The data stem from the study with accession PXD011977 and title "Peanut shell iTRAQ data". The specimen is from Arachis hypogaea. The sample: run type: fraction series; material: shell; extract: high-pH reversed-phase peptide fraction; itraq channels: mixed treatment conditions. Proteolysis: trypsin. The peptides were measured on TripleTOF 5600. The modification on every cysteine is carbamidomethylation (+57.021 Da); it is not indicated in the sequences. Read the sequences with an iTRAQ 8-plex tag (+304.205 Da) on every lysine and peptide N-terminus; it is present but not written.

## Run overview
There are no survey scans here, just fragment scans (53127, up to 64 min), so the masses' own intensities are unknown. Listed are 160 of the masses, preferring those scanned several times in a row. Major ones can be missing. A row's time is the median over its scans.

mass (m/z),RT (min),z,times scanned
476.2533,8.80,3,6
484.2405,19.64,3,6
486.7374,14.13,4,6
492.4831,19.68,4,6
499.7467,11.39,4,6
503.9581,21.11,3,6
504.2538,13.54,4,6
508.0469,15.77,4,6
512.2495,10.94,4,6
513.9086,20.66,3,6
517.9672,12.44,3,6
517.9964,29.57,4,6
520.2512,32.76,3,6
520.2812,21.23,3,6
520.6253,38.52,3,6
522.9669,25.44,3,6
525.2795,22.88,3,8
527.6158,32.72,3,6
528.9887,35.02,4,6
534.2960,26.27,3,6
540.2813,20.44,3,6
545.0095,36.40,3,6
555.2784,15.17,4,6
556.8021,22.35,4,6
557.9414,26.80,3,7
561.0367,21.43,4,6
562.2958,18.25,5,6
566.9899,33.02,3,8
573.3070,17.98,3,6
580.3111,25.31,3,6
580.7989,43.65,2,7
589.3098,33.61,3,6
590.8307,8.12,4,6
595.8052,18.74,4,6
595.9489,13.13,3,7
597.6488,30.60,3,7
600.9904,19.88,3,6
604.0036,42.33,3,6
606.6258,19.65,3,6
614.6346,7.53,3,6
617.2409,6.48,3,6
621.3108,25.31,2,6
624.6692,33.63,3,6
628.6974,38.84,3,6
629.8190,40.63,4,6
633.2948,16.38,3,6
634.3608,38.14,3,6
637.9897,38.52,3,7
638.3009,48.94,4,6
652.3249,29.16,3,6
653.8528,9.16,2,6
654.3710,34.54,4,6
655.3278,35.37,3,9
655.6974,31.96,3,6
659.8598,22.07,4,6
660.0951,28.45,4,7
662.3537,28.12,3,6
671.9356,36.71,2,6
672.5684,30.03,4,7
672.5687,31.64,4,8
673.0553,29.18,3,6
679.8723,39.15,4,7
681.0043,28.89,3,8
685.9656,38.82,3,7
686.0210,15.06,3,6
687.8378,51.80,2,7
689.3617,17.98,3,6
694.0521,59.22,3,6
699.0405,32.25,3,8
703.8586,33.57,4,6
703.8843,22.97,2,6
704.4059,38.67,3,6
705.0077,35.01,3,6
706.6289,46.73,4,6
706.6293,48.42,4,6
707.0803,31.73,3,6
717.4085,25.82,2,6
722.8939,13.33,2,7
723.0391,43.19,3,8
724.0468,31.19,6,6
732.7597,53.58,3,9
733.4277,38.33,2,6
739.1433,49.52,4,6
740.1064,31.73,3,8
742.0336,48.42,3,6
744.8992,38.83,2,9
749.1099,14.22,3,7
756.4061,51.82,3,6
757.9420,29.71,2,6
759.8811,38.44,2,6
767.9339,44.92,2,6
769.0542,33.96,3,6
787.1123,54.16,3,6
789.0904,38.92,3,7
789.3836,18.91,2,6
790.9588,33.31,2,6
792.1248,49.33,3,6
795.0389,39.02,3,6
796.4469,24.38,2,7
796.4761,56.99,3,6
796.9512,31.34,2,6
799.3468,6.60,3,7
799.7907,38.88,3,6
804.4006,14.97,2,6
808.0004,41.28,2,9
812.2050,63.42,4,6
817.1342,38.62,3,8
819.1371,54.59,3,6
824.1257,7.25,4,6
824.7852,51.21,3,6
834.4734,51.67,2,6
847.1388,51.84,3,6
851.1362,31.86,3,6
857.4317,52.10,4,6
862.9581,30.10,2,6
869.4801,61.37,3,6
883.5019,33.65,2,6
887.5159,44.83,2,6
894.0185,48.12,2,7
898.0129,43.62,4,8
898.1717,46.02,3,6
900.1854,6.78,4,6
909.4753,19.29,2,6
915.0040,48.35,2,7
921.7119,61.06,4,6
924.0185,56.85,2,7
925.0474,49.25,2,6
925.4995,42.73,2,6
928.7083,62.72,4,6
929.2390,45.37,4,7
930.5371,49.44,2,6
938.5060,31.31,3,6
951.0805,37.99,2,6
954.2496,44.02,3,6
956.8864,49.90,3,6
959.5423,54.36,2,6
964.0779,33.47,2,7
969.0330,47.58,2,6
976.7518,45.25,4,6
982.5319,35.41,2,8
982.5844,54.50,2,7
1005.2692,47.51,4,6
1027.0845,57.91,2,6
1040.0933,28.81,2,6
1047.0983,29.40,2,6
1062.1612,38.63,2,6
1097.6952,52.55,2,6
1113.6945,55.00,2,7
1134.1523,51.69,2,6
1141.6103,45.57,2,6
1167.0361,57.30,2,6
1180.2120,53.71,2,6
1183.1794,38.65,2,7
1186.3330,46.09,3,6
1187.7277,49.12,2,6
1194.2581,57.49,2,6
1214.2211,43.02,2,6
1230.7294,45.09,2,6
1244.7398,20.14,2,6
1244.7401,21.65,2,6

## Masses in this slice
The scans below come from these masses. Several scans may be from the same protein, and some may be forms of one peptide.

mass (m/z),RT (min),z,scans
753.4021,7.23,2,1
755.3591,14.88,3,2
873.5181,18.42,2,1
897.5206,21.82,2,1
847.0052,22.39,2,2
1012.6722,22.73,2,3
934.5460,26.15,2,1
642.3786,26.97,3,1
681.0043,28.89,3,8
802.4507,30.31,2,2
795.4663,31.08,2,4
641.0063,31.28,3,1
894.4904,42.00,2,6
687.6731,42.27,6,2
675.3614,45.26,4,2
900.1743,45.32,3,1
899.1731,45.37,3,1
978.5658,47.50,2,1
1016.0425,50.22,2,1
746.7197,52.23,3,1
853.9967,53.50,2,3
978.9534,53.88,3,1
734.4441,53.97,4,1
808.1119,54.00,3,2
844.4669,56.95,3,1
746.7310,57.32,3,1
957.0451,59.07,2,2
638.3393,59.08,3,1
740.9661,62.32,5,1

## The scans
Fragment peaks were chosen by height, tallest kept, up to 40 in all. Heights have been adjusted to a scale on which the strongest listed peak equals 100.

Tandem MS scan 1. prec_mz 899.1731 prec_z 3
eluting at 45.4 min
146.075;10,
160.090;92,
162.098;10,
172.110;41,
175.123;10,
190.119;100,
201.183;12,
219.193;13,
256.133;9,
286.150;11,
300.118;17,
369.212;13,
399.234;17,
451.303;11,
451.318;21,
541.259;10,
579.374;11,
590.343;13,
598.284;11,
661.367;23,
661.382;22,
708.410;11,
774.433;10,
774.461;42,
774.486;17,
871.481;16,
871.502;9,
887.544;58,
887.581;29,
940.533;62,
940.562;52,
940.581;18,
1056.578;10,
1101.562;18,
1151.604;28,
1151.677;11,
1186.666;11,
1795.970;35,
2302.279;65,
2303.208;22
Interpretation: GVEALIPSDLLGLIEYEQK (near certain, 99%)
Peaks accounted for:
  300.118 int(PSD)
  451.318 y1
  579.374 y2
  590.343 b3
  661.382 b4
  708.410 y3
  774.461 b5
  871.481 y4
  887.544 b6
  1186.666 b9

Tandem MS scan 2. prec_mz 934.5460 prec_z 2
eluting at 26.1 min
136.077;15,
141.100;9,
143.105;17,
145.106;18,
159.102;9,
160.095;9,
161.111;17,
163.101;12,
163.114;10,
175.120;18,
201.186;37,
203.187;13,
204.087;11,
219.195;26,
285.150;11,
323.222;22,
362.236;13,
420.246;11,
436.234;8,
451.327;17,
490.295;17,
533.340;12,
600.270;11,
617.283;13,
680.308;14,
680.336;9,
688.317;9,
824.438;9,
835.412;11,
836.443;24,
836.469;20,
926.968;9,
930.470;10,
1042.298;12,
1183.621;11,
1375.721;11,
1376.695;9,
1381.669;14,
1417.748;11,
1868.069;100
Interpretation: DMEIHFLQVK (toss-up, 50%); or something else (toss-up, 50%)
Peaks accounted for:
  420.246 b1
  451.327 y1
  680.336 b3
  930.470 b5
  1417.748 b9

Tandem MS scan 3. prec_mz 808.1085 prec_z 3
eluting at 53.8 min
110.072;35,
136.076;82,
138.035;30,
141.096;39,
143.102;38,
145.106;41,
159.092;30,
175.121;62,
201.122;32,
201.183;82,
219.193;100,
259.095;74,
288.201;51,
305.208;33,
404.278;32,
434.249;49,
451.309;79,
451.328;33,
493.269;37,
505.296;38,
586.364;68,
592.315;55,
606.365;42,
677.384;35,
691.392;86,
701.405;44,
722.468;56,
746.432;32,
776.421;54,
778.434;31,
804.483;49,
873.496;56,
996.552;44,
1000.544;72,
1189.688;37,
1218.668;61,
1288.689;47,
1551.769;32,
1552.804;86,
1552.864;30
Interpretation: EASVISMGTEIGELDLANIR (near certain, 99%)
Peaks accounted for:
  175.121 y1
  288.201 y2
  434.249 b1
  505.296 b2
  586.364 y5
  592.315 b3
  691.392 b4
  701.405 y6
  804.483 b5
  873.496 b6-H2O
  1000.544 y9

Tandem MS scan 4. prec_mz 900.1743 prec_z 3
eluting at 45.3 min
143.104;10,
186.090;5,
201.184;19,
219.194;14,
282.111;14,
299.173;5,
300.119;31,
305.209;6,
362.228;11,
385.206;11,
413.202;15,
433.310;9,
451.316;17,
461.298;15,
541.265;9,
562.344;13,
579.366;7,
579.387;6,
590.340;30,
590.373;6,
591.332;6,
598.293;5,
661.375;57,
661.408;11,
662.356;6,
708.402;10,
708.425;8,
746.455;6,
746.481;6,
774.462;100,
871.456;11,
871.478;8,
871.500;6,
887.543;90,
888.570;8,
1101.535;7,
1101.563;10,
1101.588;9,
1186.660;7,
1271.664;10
Interpretation: GVEALIPSDLQGLTEYEQK (near certain, 99%)
Peaks accounted for:
  300.119 int(PSD)
  305.209 intact tag
  362.228 b1
  413.202 int(IPSD)
  433.310 a2
  451.316 y1
  461.298 b2
  562.344 a3
  579.366 y2
  590.340 b3
  661.375 b4
  708.425 y3
  774.462 b5
  871.478 y4
  887.543 b6
  1101.563 y6
  1186.660 b9
  1271.664 y8

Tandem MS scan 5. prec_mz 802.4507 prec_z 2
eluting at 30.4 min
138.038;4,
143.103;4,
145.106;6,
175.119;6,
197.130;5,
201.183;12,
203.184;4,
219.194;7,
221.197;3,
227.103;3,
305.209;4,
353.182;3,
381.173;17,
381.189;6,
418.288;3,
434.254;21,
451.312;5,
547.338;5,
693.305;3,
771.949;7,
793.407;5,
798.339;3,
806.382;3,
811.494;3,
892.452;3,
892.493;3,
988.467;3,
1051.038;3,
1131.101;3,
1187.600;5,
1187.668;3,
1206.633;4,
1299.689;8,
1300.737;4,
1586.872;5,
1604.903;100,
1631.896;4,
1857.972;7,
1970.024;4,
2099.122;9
Interpretation: EIMDVFNK (very likely, 90%)
Peaks accounted for:
  434.254 b1
  451.312 y1
  547.338 b2
  793.407 b4
  811.494 y4

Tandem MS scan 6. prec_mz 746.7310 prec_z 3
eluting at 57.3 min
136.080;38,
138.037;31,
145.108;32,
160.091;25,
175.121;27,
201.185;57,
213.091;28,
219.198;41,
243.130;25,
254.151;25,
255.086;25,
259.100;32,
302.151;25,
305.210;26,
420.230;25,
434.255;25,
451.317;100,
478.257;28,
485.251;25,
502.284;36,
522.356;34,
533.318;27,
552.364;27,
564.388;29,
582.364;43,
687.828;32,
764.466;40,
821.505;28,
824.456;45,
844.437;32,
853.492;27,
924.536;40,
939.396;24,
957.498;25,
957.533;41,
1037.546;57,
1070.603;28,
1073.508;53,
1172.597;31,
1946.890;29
Interpretation: DLYQVNMILDNLPVMR (near certain, 99%)
Peaks accounted for:
  175.121 y1
  243.130 y4-NH3 2+
  485.251 y4-NH3
  502.284 y4
  533.318 b2
  824.456 b4
  844.437 y7
  957.533 y8
  1037.546 b6
  1070.603 y9

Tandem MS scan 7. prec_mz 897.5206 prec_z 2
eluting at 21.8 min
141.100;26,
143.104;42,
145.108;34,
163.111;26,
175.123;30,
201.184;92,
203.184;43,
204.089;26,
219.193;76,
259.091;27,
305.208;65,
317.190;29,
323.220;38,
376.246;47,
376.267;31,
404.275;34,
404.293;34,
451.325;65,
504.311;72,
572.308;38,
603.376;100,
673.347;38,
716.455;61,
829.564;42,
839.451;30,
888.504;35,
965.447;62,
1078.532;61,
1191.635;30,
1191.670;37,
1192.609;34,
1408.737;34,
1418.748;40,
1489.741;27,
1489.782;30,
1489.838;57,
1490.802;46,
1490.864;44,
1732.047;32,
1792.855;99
Interpretation: AQVLIYETPSAAAR (very likely, 90%)
Peaks accounted for:
  305.208 intact tag
  317.190 y3
  376.246 b1
  504.311 b2
  572.308 y6
  603.376 b3
  673.347 y7
  716.455 b4
  888.504 p-H2O 2+
  965.447 y9
  1078.532 y10
  1191.635 y11
  1418.748 y13

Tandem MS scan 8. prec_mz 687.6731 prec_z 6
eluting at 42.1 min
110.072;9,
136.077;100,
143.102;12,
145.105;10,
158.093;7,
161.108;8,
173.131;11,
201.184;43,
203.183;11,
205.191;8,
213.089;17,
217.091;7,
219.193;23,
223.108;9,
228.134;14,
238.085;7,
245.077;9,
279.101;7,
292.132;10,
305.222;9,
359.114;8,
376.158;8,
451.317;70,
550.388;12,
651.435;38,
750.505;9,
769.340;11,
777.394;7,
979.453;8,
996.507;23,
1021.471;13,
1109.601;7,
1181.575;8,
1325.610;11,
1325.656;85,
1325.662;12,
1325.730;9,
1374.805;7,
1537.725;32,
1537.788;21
Interpretation: SFGREDITDPDYQNASYVFYDENLNLVTVK (very likely, 90%)
Peaks accounted for:
  136.077 immonium Y
  213.089 int(DP)
  228.134 int(NL)
  245.077 int(ED)
  292.132 int(YQ)
  451.317 y1
  550.388 y2
  651.435 y3
  750.505 y4
  996.507 b6
  1109.601 b7
  1325.662 b9
  1537.725 b11

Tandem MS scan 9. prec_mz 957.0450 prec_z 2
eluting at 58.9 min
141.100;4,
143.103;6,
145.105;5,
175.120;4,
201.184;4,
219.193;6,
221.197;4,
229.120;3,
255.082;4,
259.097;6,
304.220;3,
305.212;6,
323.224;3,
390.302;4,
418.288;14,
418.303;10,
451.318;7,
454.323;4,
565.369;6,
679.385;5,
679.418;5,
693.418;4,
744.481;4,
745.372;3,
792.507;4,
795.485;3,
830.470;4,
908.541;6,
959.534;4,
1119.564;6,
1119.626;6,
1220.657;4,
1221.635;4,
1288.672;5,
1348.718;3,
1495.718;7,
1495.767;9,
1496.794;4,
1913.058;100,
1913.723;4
Interpretation: LFQTPVEIMEVFR (very likely, 90%)
Peaks accounted for:
  175.120 y1
  305.212 intact tag
  390.302 a1
  418.303 b1
  565.369 b2
  693.418 b3
  1119.626 b7
  1220.657 y10
  1348.718 y11
  1495.767 y12
  1913.058 p

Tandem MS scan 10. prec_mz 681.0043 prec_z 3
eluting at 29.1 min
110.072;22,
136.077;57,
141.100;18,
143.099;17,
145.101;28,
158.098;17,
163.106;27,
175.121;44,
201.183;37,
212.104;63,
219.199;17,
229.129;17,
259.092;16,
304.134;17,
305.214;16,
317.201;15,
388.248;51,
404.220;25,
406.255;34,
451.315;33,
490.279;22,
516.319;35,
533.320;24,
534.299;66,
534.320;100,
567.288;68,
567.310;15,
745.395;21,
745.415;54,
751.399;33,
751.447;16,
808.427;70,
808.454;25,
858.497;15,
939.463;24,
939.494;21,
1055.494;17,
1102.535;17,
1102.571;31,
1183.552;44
Interpretation: TQPNIEDMGALYSAAR (near certain, 99%)
Peaks accounted for:
  136.077 immonium Y
  175.121 y1
  212.104 int(PN)
  229.129 y2-NH3
  305.214 intact tag
  404.220 y4
  406.255 b1
  534.320 b2
  567.288 y5
  745.415 b4
  751.399 y7
  808.427 y8
  858.497 b5
  939.463 y9
  1102.571 b7
  1183.552 y11

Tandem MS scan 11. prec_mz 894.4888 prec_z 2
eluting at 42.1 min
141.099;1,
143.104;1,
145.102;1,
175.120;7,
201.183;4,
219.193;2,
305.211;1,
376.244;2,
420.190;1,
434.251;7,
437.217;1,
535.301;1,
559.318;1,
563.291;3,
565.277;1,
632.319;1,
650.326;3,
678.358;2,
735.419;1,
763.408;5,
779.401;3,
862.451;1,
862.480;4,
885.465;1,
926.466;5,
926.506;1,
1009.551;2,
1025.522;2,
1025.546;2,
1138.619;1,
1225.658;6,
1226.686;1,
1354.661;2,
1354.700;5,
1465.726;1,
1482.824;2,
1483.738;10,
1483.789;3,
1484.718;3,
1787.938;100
Interpretation: EESLVFTLQFDR (near certain, 99%)
Peaks accounted for:
  175.120 y1
  305.211 intact tag
  420.190 y3-NH3
  434.251 b1
  437.217 y3
  535.301 a2
  563.291 b2
  565.277 y4
  632.319 b3-H2O
  650.326 b3
  678.358 y5
  735.419 a4
  763.408 b4
  779.401 y6
  862.480 b5
  885.465 p-H2O 2+
  926.466 y7
  1009.551 b6
  1025.546 y8
  1138.619 y9
  1225.658 y10
  1354.700 y11
  1787.938 p

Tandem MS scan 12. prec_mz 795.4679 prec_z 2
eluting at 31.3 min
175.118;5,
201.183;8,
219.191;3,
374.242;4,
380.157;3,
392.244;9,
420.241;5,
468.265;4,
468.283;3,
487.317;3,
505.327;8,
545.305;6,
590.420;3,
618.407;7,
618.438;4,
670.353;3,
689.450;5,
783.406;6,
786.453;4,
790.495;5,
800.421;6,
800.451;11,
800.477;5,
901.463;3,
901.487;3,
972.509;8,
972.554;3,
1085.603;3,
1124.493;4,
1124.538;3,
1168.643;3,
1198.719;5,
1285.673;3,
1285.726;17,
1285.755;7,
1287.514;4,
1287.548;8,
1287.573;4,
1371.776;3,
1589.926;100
Interpretation: SLLATPPGFNLR (near certain, 99%)
Peaks accounted for:
  175.118 y1
  392.244 b1
  487.317 b2-H2O
  505.327 b2
  590.420 a3
  618.407 b3
  689.450 b4
  783.406 y7-NH3
  786.453 p-H2O 2+
  790.495 b5
  800.451 y7
  901.487 y8
  972.509 y9
  1085.603 y10
  1285.726 b10-NH3
  1589.926 p

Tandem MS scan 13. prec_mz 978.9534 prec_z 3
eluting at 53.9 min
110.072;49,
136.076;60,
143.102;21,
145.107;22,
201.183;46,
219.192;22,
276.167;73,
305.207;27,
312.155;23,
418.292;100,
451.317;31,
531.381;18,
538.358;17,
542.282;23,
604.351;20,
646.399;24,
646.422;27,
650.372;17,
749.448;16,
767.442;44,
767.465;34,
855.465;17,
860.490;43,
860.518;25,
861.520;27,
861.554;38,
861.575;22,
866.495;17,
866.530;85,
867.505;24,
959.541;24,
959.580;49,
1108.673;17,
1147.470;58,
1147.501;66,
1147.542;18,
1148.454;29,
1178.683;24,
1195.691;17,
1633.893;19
Interpretation: LIDVDVPVVGGHAGITILPLLSK (very likely, 90%)
Peaks accounted for:
  110.072 immonium H
  312.155 int(DVP)
  418.292 b1
  451.317 y1
  531.381 b2
  538.358 y2
  646.399 b3
  860.490 b5
  861.575 y5
  959.580 b6
  1633.893 b14

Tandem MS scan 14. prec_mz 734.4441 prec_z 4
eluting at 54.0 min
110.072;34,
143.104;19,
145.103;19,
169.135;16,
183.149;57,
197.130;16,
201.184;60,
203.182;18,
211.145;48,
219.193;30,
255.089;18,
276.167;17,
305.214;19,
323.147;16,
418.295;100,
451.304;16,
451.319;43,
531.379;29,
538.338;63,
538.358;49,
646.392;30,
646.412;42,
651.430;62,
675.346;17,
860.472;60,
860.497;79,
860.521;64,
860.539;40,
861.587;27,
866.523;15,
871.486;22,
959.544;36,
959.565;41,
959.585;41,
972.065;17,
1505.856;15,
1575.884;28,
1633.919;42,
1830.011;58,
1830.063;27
The same neutral mass as scan 13, at another charge and at about the same time. The peaks in common include scan 13's b1, b2, b3, b5, b6, b14, y1 and y2.
Interpretation: LIDVDVPVVGGHAGITILPLLSK (near certain, 99%)
Peaks accounted for:
  110.072 immonium H
  183.149 int(LP-CO)
  211.145 int(LP)
  305.214 intact tag
  323.147 int(GGHA)
  418.295 b1
  451.319 y1
  531.379 b2
  538.358 y2
  646.412 b3
  651.430 y3
  860.497 b5
  959.565 b6
  972.065 b17-H2O 2+
  1505.856 b12
  1633.919 b14
  1830.063 b16-H2O

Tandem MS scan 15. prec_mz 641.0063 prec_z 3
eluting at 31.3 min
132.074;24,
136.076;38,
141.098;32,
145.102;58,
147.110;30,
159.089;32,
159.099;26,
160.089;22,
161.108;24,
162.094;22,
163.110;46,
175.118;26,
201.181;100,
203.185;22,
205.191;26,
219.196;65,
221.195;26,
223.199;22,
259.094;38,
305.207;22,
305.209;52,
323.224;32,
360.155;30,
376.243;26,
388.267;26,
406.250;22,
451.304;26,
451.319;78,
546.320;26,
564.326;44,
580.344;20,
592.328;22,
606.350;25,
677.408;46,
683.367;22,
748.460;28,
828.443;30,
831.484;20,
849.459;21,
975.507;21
Interpretation: TSALATPFDFDK (near certain, 99%)
Peaks accounted for:
  360.155 int(PFD)
  451.319 y1
  546.320 b3-H2O
  564.326 b3
  677.408 b4
  748.460 b5
  828.443 y4
  831.484 b6-H2O
  975.507 y5

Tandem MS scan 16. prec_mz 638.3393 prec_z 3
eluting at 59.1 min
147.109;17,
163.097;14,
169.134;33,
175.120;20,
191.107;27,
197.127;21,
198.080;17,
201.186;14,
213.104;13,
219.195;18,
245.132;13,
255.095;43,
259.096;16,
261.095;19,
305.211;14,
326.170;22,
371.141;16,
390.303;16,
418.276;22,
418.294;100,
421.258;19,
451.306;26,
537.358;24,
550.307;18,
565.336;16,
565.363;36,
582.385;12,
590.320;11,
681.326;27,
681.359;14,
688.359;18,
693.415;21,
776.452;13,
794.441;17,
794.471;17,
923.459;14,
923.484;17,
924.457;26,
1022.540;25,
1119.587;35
The same neutral mass as scan 9, at another charge and at about the same time. Recurring here: scan 9's b1, b2, b3 and y1.
Interpretation: LFQTPVEIMEVFR (near certain, 99%)
Peaks accounted for:
  169.134 int(PV-CO)
  175.120 y1
  197.127 int(PV)
  245.132 int(IM)
  305.211 intact tag
  326.170 int(PVE)
  390.303 a1
  418.294 b1
  421.258 y3
  550.307 y4
  565.363 b2
  681.326 y5
  693.415 b3
  776.452 b4-H2O
  794.471 b4
  923.459 y7
  1022.540 y8
  1119.587 y9

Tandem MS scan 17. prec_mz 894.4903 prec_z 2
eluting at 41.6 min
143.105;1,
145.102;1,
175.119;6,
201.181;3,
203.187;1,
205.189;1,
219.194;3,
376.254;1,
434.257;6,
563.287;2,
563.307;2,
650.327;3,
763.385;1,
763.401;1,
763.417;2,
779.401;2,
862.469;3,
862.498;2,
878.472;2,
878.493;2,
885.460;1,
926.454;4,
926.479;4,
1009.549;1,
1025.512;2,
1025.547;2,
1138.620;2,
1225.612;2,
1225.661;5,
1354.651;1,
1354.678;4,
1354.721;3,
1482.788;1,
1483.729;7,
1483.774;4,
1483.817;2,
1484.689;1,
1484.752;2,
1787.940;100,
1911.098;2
Same precursor as scan 11. Recurring here: scan 11's b6, y1, y6, y7, y8, y9, y10 and y11.
Interpretation: EESLVFTLQFDR (near certain, 99%)
Peaks accounted for:
  175.119 y1
  434.257 b1
  563.307 b2
  650.327 b3
  763.417 b4
  779.401 y6
  862.469 b5
  885.460 p-H2O 2+
  926.479 y7
  1009.549 b6
  1025.547 y8
  1138.620 y9
  1225.661 y10
  1354.721 y11

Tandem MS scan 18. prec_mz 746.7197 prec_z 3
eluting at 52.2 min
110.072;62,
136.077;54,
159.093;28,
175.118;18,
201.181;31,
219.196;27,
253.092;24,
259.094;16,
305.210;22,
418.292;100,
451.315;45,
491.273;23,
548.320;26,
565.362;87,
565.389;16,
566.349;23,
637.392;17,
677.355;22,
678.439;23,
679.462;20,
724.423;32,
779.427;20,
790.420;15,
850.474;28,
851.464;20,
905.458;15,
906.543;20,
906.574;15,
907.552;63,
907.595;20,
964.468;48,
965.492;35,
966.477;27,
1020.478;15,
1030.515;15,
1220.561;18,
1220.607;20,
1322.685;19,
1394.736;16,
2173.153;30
Interpretation: DAWLDDEAFFSWK (near certain, 99%)
Peaks accounted for:
  159.093 immonium W
  305.210 intact tag
  451.315 y1
  491.273 b2
  637.392 y2
  677.355 b3
  724.423 y3
  905.458 b5
  1020.478 b6
  1220.561 b8

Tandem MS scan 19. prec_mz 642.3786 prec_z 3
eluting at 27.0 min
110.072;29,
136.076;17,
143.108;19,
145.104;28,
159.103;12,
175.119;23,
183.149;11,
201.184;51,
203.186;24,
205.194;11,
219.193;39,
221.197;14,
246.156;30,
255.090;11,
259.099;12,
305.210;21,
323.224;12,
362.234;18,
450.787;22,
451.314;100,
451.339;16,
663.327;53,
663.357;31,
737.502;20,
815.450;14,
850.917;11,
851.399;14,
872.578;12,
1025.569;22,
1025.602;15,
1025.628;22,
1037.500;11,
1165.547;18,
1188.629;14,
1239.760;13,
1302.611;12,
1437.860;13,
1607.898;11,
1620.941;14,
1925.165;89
Interpretation: KYPLEVVIEAR (near certain, 99%)
Peaks accounted for:
  136.076 immonium Y
  175.119 y1
  246.156 y2
  305.210 intact tag
  450.787 b2 2+
  737.502 b1
  815.450 y7
  872.578 a2
  1025.602 y9
  1239.760 b5
  1925.165 p

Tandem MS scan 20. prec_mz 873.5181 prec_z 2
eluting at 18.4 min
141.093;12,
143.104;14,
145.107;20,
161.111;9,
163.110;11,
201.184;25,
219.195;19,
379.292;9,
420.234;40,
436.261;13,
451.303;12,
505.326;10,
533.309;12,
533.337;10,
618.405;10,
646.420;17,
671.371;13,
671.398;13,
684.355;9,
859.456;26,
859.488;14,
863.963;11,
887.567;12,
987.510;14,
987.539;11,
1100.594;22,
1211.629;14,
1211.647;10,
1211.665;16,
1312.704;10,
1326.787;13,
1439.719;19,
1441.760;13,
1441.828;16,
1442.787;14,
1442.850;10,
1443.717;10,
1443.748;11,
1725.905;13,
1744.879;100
Interpretation: DILIQPQTSVTAR (very likely, 90%)
Peaks accounted for:
  420.234 b1
  505.326 a2
  533.309 y5
  618.405 a3
  646.420 b3
  859.456 y8
  887.567 b5
  987.510 y9
  1100.594 y10
  1326.787 y12

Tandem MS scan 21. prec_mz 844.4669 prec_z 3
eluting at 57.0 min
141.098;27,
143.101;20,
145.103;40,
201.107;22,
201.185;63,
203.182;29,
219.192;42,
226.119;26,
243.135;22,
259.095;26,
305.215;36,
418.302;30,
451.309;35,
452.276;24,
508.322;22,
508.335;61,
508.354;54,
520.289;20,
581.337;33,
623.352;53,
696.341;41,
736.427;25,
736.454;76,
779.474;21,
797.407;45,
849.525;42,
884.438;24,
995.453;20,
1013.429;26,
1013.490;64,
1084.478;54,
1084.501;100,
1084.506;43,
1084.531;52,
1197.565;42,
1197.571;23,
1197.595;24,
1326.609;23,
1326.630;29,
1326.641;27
Interpretation: FEN[Deamidated]TSEALEAATLLIDGK (near certain, 98%)
Peaks accounted for:
  305.215 intact tag
  452.276 b1
  508.335 y2
  696.341 b3
  736.454 y4
  797.407 b4
  849.525 y5
  884.438 b5
  995.453 b6-H2O
  1013.490 b6
  1084.506 b7
  1197.595 b8
  1326.641 b9

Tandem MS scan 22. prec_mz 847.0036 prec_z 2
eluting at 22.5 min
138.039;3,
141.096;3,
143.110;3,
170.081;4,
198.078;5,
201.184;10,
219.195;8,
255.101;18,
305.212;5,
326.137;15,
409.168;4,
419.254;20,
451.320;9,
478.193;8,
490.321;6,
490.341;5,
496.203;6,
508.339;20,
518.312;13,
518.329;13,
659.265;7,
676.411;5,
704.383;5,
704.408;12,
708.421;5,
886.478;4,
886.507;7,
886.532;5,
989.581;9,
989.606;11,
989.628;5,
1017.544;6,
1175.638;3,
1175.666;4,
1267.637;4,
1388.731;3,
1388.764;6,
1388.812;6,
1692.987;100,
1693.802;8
Interpretation: NVWPAIAEGK (near certain, 99%)
Peaks accounted for:
  305.212 intact tag
  419.254 b1
  451.320 y1
  490.321 a2
  508.339 y2
  518.329 b2
  676.411 a3
  704.408 b3
  708.421 y4
  989.581 y7
  1175.666 y8
  1692.987 p

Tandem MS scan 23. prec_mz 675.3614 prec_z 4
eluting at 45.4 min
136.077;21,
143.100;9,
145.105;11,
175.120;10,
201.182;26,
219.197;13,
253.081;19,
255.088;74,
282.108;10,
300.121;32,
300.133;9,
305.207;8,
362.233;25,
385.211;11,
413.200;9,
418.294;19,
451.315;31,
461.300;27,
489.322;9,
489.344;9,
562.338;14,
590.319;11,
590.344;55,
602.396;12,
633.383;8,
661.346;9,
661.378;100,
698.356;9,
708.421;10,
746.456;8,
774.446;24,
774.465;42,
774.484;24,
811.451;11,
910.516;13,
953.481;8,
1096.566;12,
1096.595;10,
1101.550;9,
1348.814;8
Same neutral mass as scan 4, at another charge and at about the same time. The peaks in common include that scan's b1, b2, b3, b4, b5, y1 and y3.
Interpretation: GVEALIPSDLQGLTEYEQK (very likely, 90%)
Peaks accounted for:
  136.077 immonium Y
  282.108 int(PSD-H2O)
  300.121 int(PSD)
  362.233 b1
  413.200 int(IPSD)
  451.315 y1
  461.300 b2
  590.344 b3
  633.383 a4
  661.378 b4
  708.421 y3
  774.465 b5

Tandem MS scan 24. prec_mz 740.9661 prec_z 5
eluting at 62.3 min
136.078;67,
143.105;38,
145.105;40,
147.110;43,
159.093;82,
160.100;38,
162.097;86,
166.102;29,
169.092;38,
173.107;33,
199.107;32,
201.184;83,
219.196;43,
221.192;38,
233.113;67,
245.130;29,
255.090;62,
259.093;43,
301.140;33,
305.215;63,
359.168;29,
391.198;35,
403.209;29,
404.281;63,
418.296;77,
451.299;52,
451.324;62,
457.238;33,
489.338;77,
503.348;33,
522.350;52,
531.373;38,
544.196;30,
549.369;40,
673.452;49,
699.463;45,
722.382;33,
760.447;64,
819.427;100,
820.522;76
Interpretation: LINDPTFALPFWNWDAPEGMEMPAIFTDR picked at isotope +2 (toss-up, 40%); or LINDPTFALPFWN[Deamidated]WDAPEGMEMPAIFTDR picked at isotope +1 (long shot, 15%); or something else (toss-up, 45%)
A deamidated peptide is hard to tell from a heavier isotope of the unmodified one.
Peaks accounted for (top candidate):
  159.093 immonium W
  391.198 y3
  418.296 b1
  531.373 b2
  722.382 y6
  760.447 b4
  819.427 y7

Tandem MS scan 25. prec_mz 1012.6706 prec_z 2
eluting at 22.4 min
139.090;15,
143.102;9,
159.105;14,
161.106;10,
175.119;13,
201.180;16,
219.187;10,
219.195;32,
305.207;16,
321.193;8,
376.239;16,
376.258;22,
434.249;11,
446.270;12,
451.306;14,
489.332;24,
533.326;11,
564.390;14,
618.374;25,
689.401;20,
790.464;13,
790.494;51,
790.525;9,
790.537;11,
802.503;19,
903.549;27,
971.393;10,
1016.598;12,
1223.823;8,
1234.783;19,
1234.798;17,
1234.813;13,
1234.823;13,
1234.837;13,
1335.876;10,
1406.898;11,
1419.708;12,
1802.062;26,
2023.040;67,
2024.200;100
Interpretation: ALEALKPELK (near certain, 99%)
Peaks accounted for:
  489.332 b2
  618.374 b3
  689.401 b4
  790.494 y4
  802.503 b5
  1234.798 b6
  1335.876 y6
  1406.898 y7

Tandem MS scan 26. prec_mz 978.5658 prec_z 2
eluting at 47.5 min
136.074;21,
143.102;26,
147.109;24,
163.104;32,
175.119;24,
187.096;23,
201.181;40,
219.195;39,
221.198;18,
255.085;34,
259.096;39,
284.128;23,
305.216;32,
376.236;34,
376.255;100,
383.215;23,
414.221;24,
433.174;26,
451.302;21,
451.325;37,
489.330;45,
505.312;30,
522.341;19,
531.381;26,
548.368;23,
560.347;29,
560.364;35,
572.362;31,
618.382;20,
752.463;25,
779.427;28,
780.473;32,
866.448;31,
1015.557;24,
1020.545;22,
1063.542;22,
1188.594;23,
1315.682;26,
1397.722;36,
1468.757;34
Interpretation: ALAGYLFNTENALVR (very likely, 90%)
Peaks accounted for:
  136.074 immonium Y
  175.119 y1
  376.255 b1
  489.330 b2
  560.364 b3
  572.362 y5
  1063.542 y9

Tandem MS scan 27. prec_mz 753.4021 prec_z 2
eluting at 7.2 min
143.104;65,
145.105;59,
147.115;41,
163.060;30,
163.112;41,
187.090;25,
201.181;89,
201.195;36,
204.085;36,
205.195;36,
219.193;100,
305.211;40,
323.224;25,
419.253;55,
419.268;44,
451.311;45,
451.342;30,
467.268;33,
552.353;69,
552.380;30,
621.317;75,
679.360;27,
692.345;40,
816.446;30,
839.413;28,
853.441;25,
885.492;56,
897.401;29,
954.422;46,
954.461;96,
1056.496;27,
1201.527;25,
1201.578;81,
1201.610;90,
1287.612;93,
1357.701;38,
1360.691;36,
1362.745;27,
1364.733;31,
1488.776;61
Interpretation: NSDAFDTK (near certain, 99%)
Peaks accounted for:
  305.211 intact tag
  419.253 b1
  451.311 y1
  621.317 b3
  692.345 b4
  839.413 b5
  885.492 y5

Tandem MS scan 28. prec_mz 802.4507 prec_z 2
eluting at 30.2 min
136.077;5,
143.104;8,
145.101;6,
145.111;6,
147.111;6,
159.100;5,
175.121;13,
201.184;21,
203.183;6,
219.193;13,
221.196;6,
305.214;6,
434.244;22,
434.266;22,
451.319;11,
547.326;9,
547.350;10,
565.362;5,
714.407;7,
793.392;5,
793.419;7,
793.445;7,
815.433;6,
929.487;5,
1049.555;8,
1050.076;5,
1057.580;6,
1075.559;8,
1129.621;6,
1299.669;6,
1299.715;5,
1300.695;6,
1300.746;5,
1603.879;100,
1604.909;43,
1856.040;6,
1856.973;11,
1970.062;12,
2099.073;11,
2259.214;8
The same precursor as scan 5 and at about the same time. Shared peaks include that scan's b2, b4 and y1.
Interpretation: EIMDVFNK (very likely, 90%)
Peaks accounted for:
  434.266 b1
  451.319 y1
  547.350 b2
  565.362 y2
  793.419 b4
  793.445 p-H2O 2+
  1057.580 y6

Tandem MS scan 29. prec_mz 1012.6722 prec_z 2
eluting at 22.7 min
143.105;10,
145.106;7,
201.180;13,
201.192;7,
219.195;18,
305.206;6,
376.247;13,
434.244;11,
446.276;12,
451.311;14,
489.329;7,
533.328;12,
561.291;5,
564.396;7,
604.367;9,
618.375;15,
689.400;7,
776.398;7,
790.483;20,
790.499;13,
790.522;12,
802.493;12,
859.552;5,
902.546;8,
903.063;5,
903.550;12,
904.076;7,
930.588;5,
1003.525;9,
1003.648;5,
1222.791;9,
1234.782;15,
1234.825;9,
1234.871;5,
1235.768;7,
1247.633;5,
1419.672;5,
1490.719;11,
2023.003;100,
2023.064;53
Same precursor as scan 25 and at about the same time. Shared peaks include that scan's b2, b3, b4, b5, b6 and y4.
Interpretation: ALEALKPELK (near certain, 99%)
Peaks accounted for:
  376.247 b1
  451.311 y1
  489.329 b2
  564.396 y2
  618.375 b3
  689.400 b4
  790.499 y4
  802.493 b5
  1003.648 p-H2O 2+
  1222.791 y5
  1234.782 b6

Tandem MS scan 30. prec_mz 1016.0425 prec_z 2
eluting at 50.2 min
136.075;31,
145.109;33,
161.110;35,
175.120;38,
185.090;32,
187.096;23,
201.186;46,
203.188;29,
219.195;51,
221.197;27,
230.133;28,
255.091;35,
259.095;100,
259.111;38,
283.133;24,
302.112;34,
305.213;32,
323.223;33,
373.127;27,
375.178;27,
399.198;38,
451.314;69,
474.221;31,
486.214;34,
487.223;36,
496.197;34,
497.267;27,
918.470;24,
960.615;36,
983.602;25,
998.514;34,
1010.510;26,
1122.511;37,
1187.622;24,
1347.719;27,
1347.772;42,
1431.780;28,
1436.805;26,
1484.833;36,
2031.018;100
Interpretation: unknown

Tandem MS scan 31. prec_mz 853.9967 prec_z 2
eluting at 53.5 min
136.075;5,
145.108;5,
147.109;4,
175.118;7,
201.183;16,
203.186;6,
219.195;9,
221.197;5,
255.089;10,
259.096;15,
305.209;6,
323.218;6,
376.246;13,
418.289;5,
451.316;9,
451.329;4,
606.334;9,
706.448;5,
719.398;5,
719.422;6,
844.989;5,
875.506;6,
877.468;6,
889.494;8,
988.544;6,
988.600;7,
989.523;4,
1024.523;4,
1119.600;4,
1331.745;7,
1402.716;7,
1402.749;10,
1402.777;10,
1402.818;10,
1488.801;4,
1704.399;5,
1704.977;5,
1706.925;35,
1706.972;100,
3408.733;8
Interpretation: ATELVGIVAMSVGR (near certain, 99%)
Peaks accounted for:
  175.118 y1
  376.246 b1
  606.334 b3
  719.398 y7
  719.422 b4
  844.989 p-H2O 2+
  875.506 b6
  889.494 y9
  988.544 y10
  988.600 b7
  1331.745 y13
  1706.972 p

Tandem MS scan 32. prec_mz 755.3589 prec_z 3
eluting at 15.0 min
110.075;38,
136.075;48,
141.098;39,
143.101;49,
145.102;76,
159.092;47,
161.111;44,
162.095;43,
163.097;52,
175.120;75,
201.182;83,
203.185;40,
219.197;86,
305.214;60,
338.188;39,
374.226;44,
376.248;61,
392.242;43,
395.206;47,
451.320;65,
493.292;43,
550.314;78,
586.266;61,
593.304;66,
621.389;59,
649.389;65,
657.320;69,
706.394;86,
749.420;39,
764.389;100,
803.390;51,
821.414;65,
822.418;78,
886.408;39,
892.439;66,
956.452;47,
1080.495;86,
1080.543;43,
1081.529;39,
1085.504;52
Interpretation: STGVDGSGDVEAN[Deamidated]LATM[Oxidation]YR (very likely, 90%)
Peaks accounted for:
  136.075 immonium Y
  175.120 y1
  305.214 intact tag
  338.188 y2
  392.242 b1
  493.292 b2
  550.314 b3
  586.266 y4
  593.304 y5-CH4SO
  621.389 a4
  649.389 b4
  821.414 y7-CH4SO
  886.408 y17 2+
  956.452 y8
  1080.495 b9
  1085.504 y9

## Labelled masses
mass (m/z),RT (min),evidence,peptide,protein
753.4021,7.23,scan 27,NSDAFDTK,Tyrosinase copper-binding domain-containing protein (A0A445DP80)
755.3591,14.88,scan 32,STGVDGSGDVEAN[Deamidated]LATM[Oxidation]YR,Tyrosinase copper-binding domain-containing protein (A0A445DP80)
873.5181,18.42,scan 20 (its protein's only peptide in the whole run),DILIQPQTSVTAR,Alpha/beta hydrolase fold-3 domain-containing protein (A0A445CBR0) (rests on one peptide)
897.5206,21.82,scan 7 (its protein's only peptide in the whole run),AQVLIYETPSAAAR,NAD-dependent epimerase/dehydratase domain-containing protein (A0A444ZDF2) (rests on one peptide)
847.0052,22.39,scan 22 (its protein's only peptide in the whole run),NVWPAIAEGK,Enoyl reductase (ER) domain-containing protein (A0A444WY58) (rests on one peptide)
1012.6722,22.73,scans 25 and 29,ALEALKPELK,malate dehydrogenase (A0A445AZS1)
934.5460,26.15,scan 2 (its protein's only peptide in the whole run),DMEIHFLQVK (only a guess),"Chi, if the peptide is right (rests on one peptide)"
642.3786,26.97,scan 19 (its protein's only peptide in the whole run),KYPLEVVIEAR,Flavonoid 3'-monooxygenase (A0A444XH27) (rests on one peptide)
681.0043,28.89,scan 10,TQPNIEDMGALYSAAR,Tyrosinase copper-binding domain-containing protein (A0A445DP80)
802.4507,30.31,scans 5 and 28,EIMDVFNK,"Protein TIC 40, chloroplastic (A0A445AM53)"
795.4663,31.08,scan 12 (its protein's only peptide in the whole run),SLLATPPGFNLR,PUM-HD domain-containing protein (A0A445BVE3) (rests on one peptide)
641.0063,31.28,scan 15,TSALATPFDFDK,Uncharacterized protein (A0A445C9V3)
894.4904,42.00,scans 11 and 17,EESLVFTLQFDR,Tyrosinase copper-binding domain-containing protein (A0A445DP80)
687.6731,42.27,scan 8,SFGREDITDPDYQNASYVFYDENLNLVTVK,Tyrosinase copper-binding domain-containing protein (A0A445DP80)
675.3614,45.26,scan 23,GVEALIPSDLQGLTEYEQK,malate dehydrogenase (A0A445AZS1)
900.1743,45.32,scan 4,GVEALIPSDLQGLTEYEQK,malate dehydrogenase (A0A445AZS1)
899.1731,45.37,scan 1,GVEALIPSDLLGLIEYEQK,a variant or close relative of malate dehydrogenase (A0A445AZS1)
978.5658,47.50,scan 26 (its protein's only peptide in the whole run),ALAGYLFNTENALVR,Clp R domain-containing protein (A0A444X5V2) (rests on one peptide)
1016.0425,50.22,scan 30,unassigned,-
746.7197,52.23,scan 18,DAWLDDEAFFSWK,Uncharacterized protein (A0A445C9V3)
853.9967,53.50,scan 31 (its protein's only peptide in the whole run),ATELVGIVAMSVGR,Importin N-terminal domain-containing protein (A0A444WZK5) (rests on one peptide)
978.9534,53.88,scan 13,LIDVDVPVVGGHAGITILPLLSK,malate dehydrogenase (A0A445AZS1)
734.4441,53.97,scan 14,LIDVDVPVVGGHAGITILPLLSK,malate dehydrogenase (A0A445AZS1)
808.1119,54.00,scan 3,EASVISMGTEIGELDLANIR,Nop domain-containing protein (A0A445A8J7)
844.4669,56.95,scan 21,FEN[Deamidated]TSEALEAATLLIDGK,Nop domain-containing protein (A0A445A8J7)
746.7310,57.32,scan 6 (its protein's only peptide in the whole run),DLYQVNMILDNLPVMR,Transmembrane 9 superfamily member (A0A445DZP6) (rests on one peptide)
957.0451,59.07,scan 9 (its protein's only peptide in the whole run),LFQTPVEIMEVFR,Protein SIEVE ELEMENT OCCLUSION B (A0A445BI23) (rests on one peptide)
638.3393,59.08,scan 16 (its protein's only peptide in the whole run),LFQTPVEIMEVFR,Protein SIEVE ELEMENT OCCLUSION B (A0A445BI23) (rests on one peptide)
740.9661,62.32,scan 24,LINDPTFALPFWNWDAPEGMEMPAIFTDR picked at isotope +2 (only a guess),"Tyrosinase copper-binding domain-containing protein (A0A445DP80), if the peptide is right"

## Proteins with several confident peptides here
- Scans 1, 4, 13, 14, 23, 25 and 29: 4 peptides of malate dehydrogenase (Ahy_B01g056877, A0A445AZS1) or of its close relatives.
- Scans 3 and 21: 2 peptides of Nop domain-containing protein (Ahy_B03g068066, A0A445A8J7). These scans cover residues 50-67 and 234-253 of its 553 residues.
- Scans 8, 10, 11, 17, 27 and 32: 5 peptides of Tyrosinase copper-binding domain-containing protein (Ahy_A03g010959, A0A445DP80). These scans cover residues 264-282, 331-346, 366-403 and 469-480 of its 573 residues. Scan 24 may belong here too.
- Scans 15 and 18: 2 peptides of Uncharacterized protein (Ahy_A07g033568, A0A445C9V3). These scans cover residues 411-422 and 2188-2200 of its 2263 residues.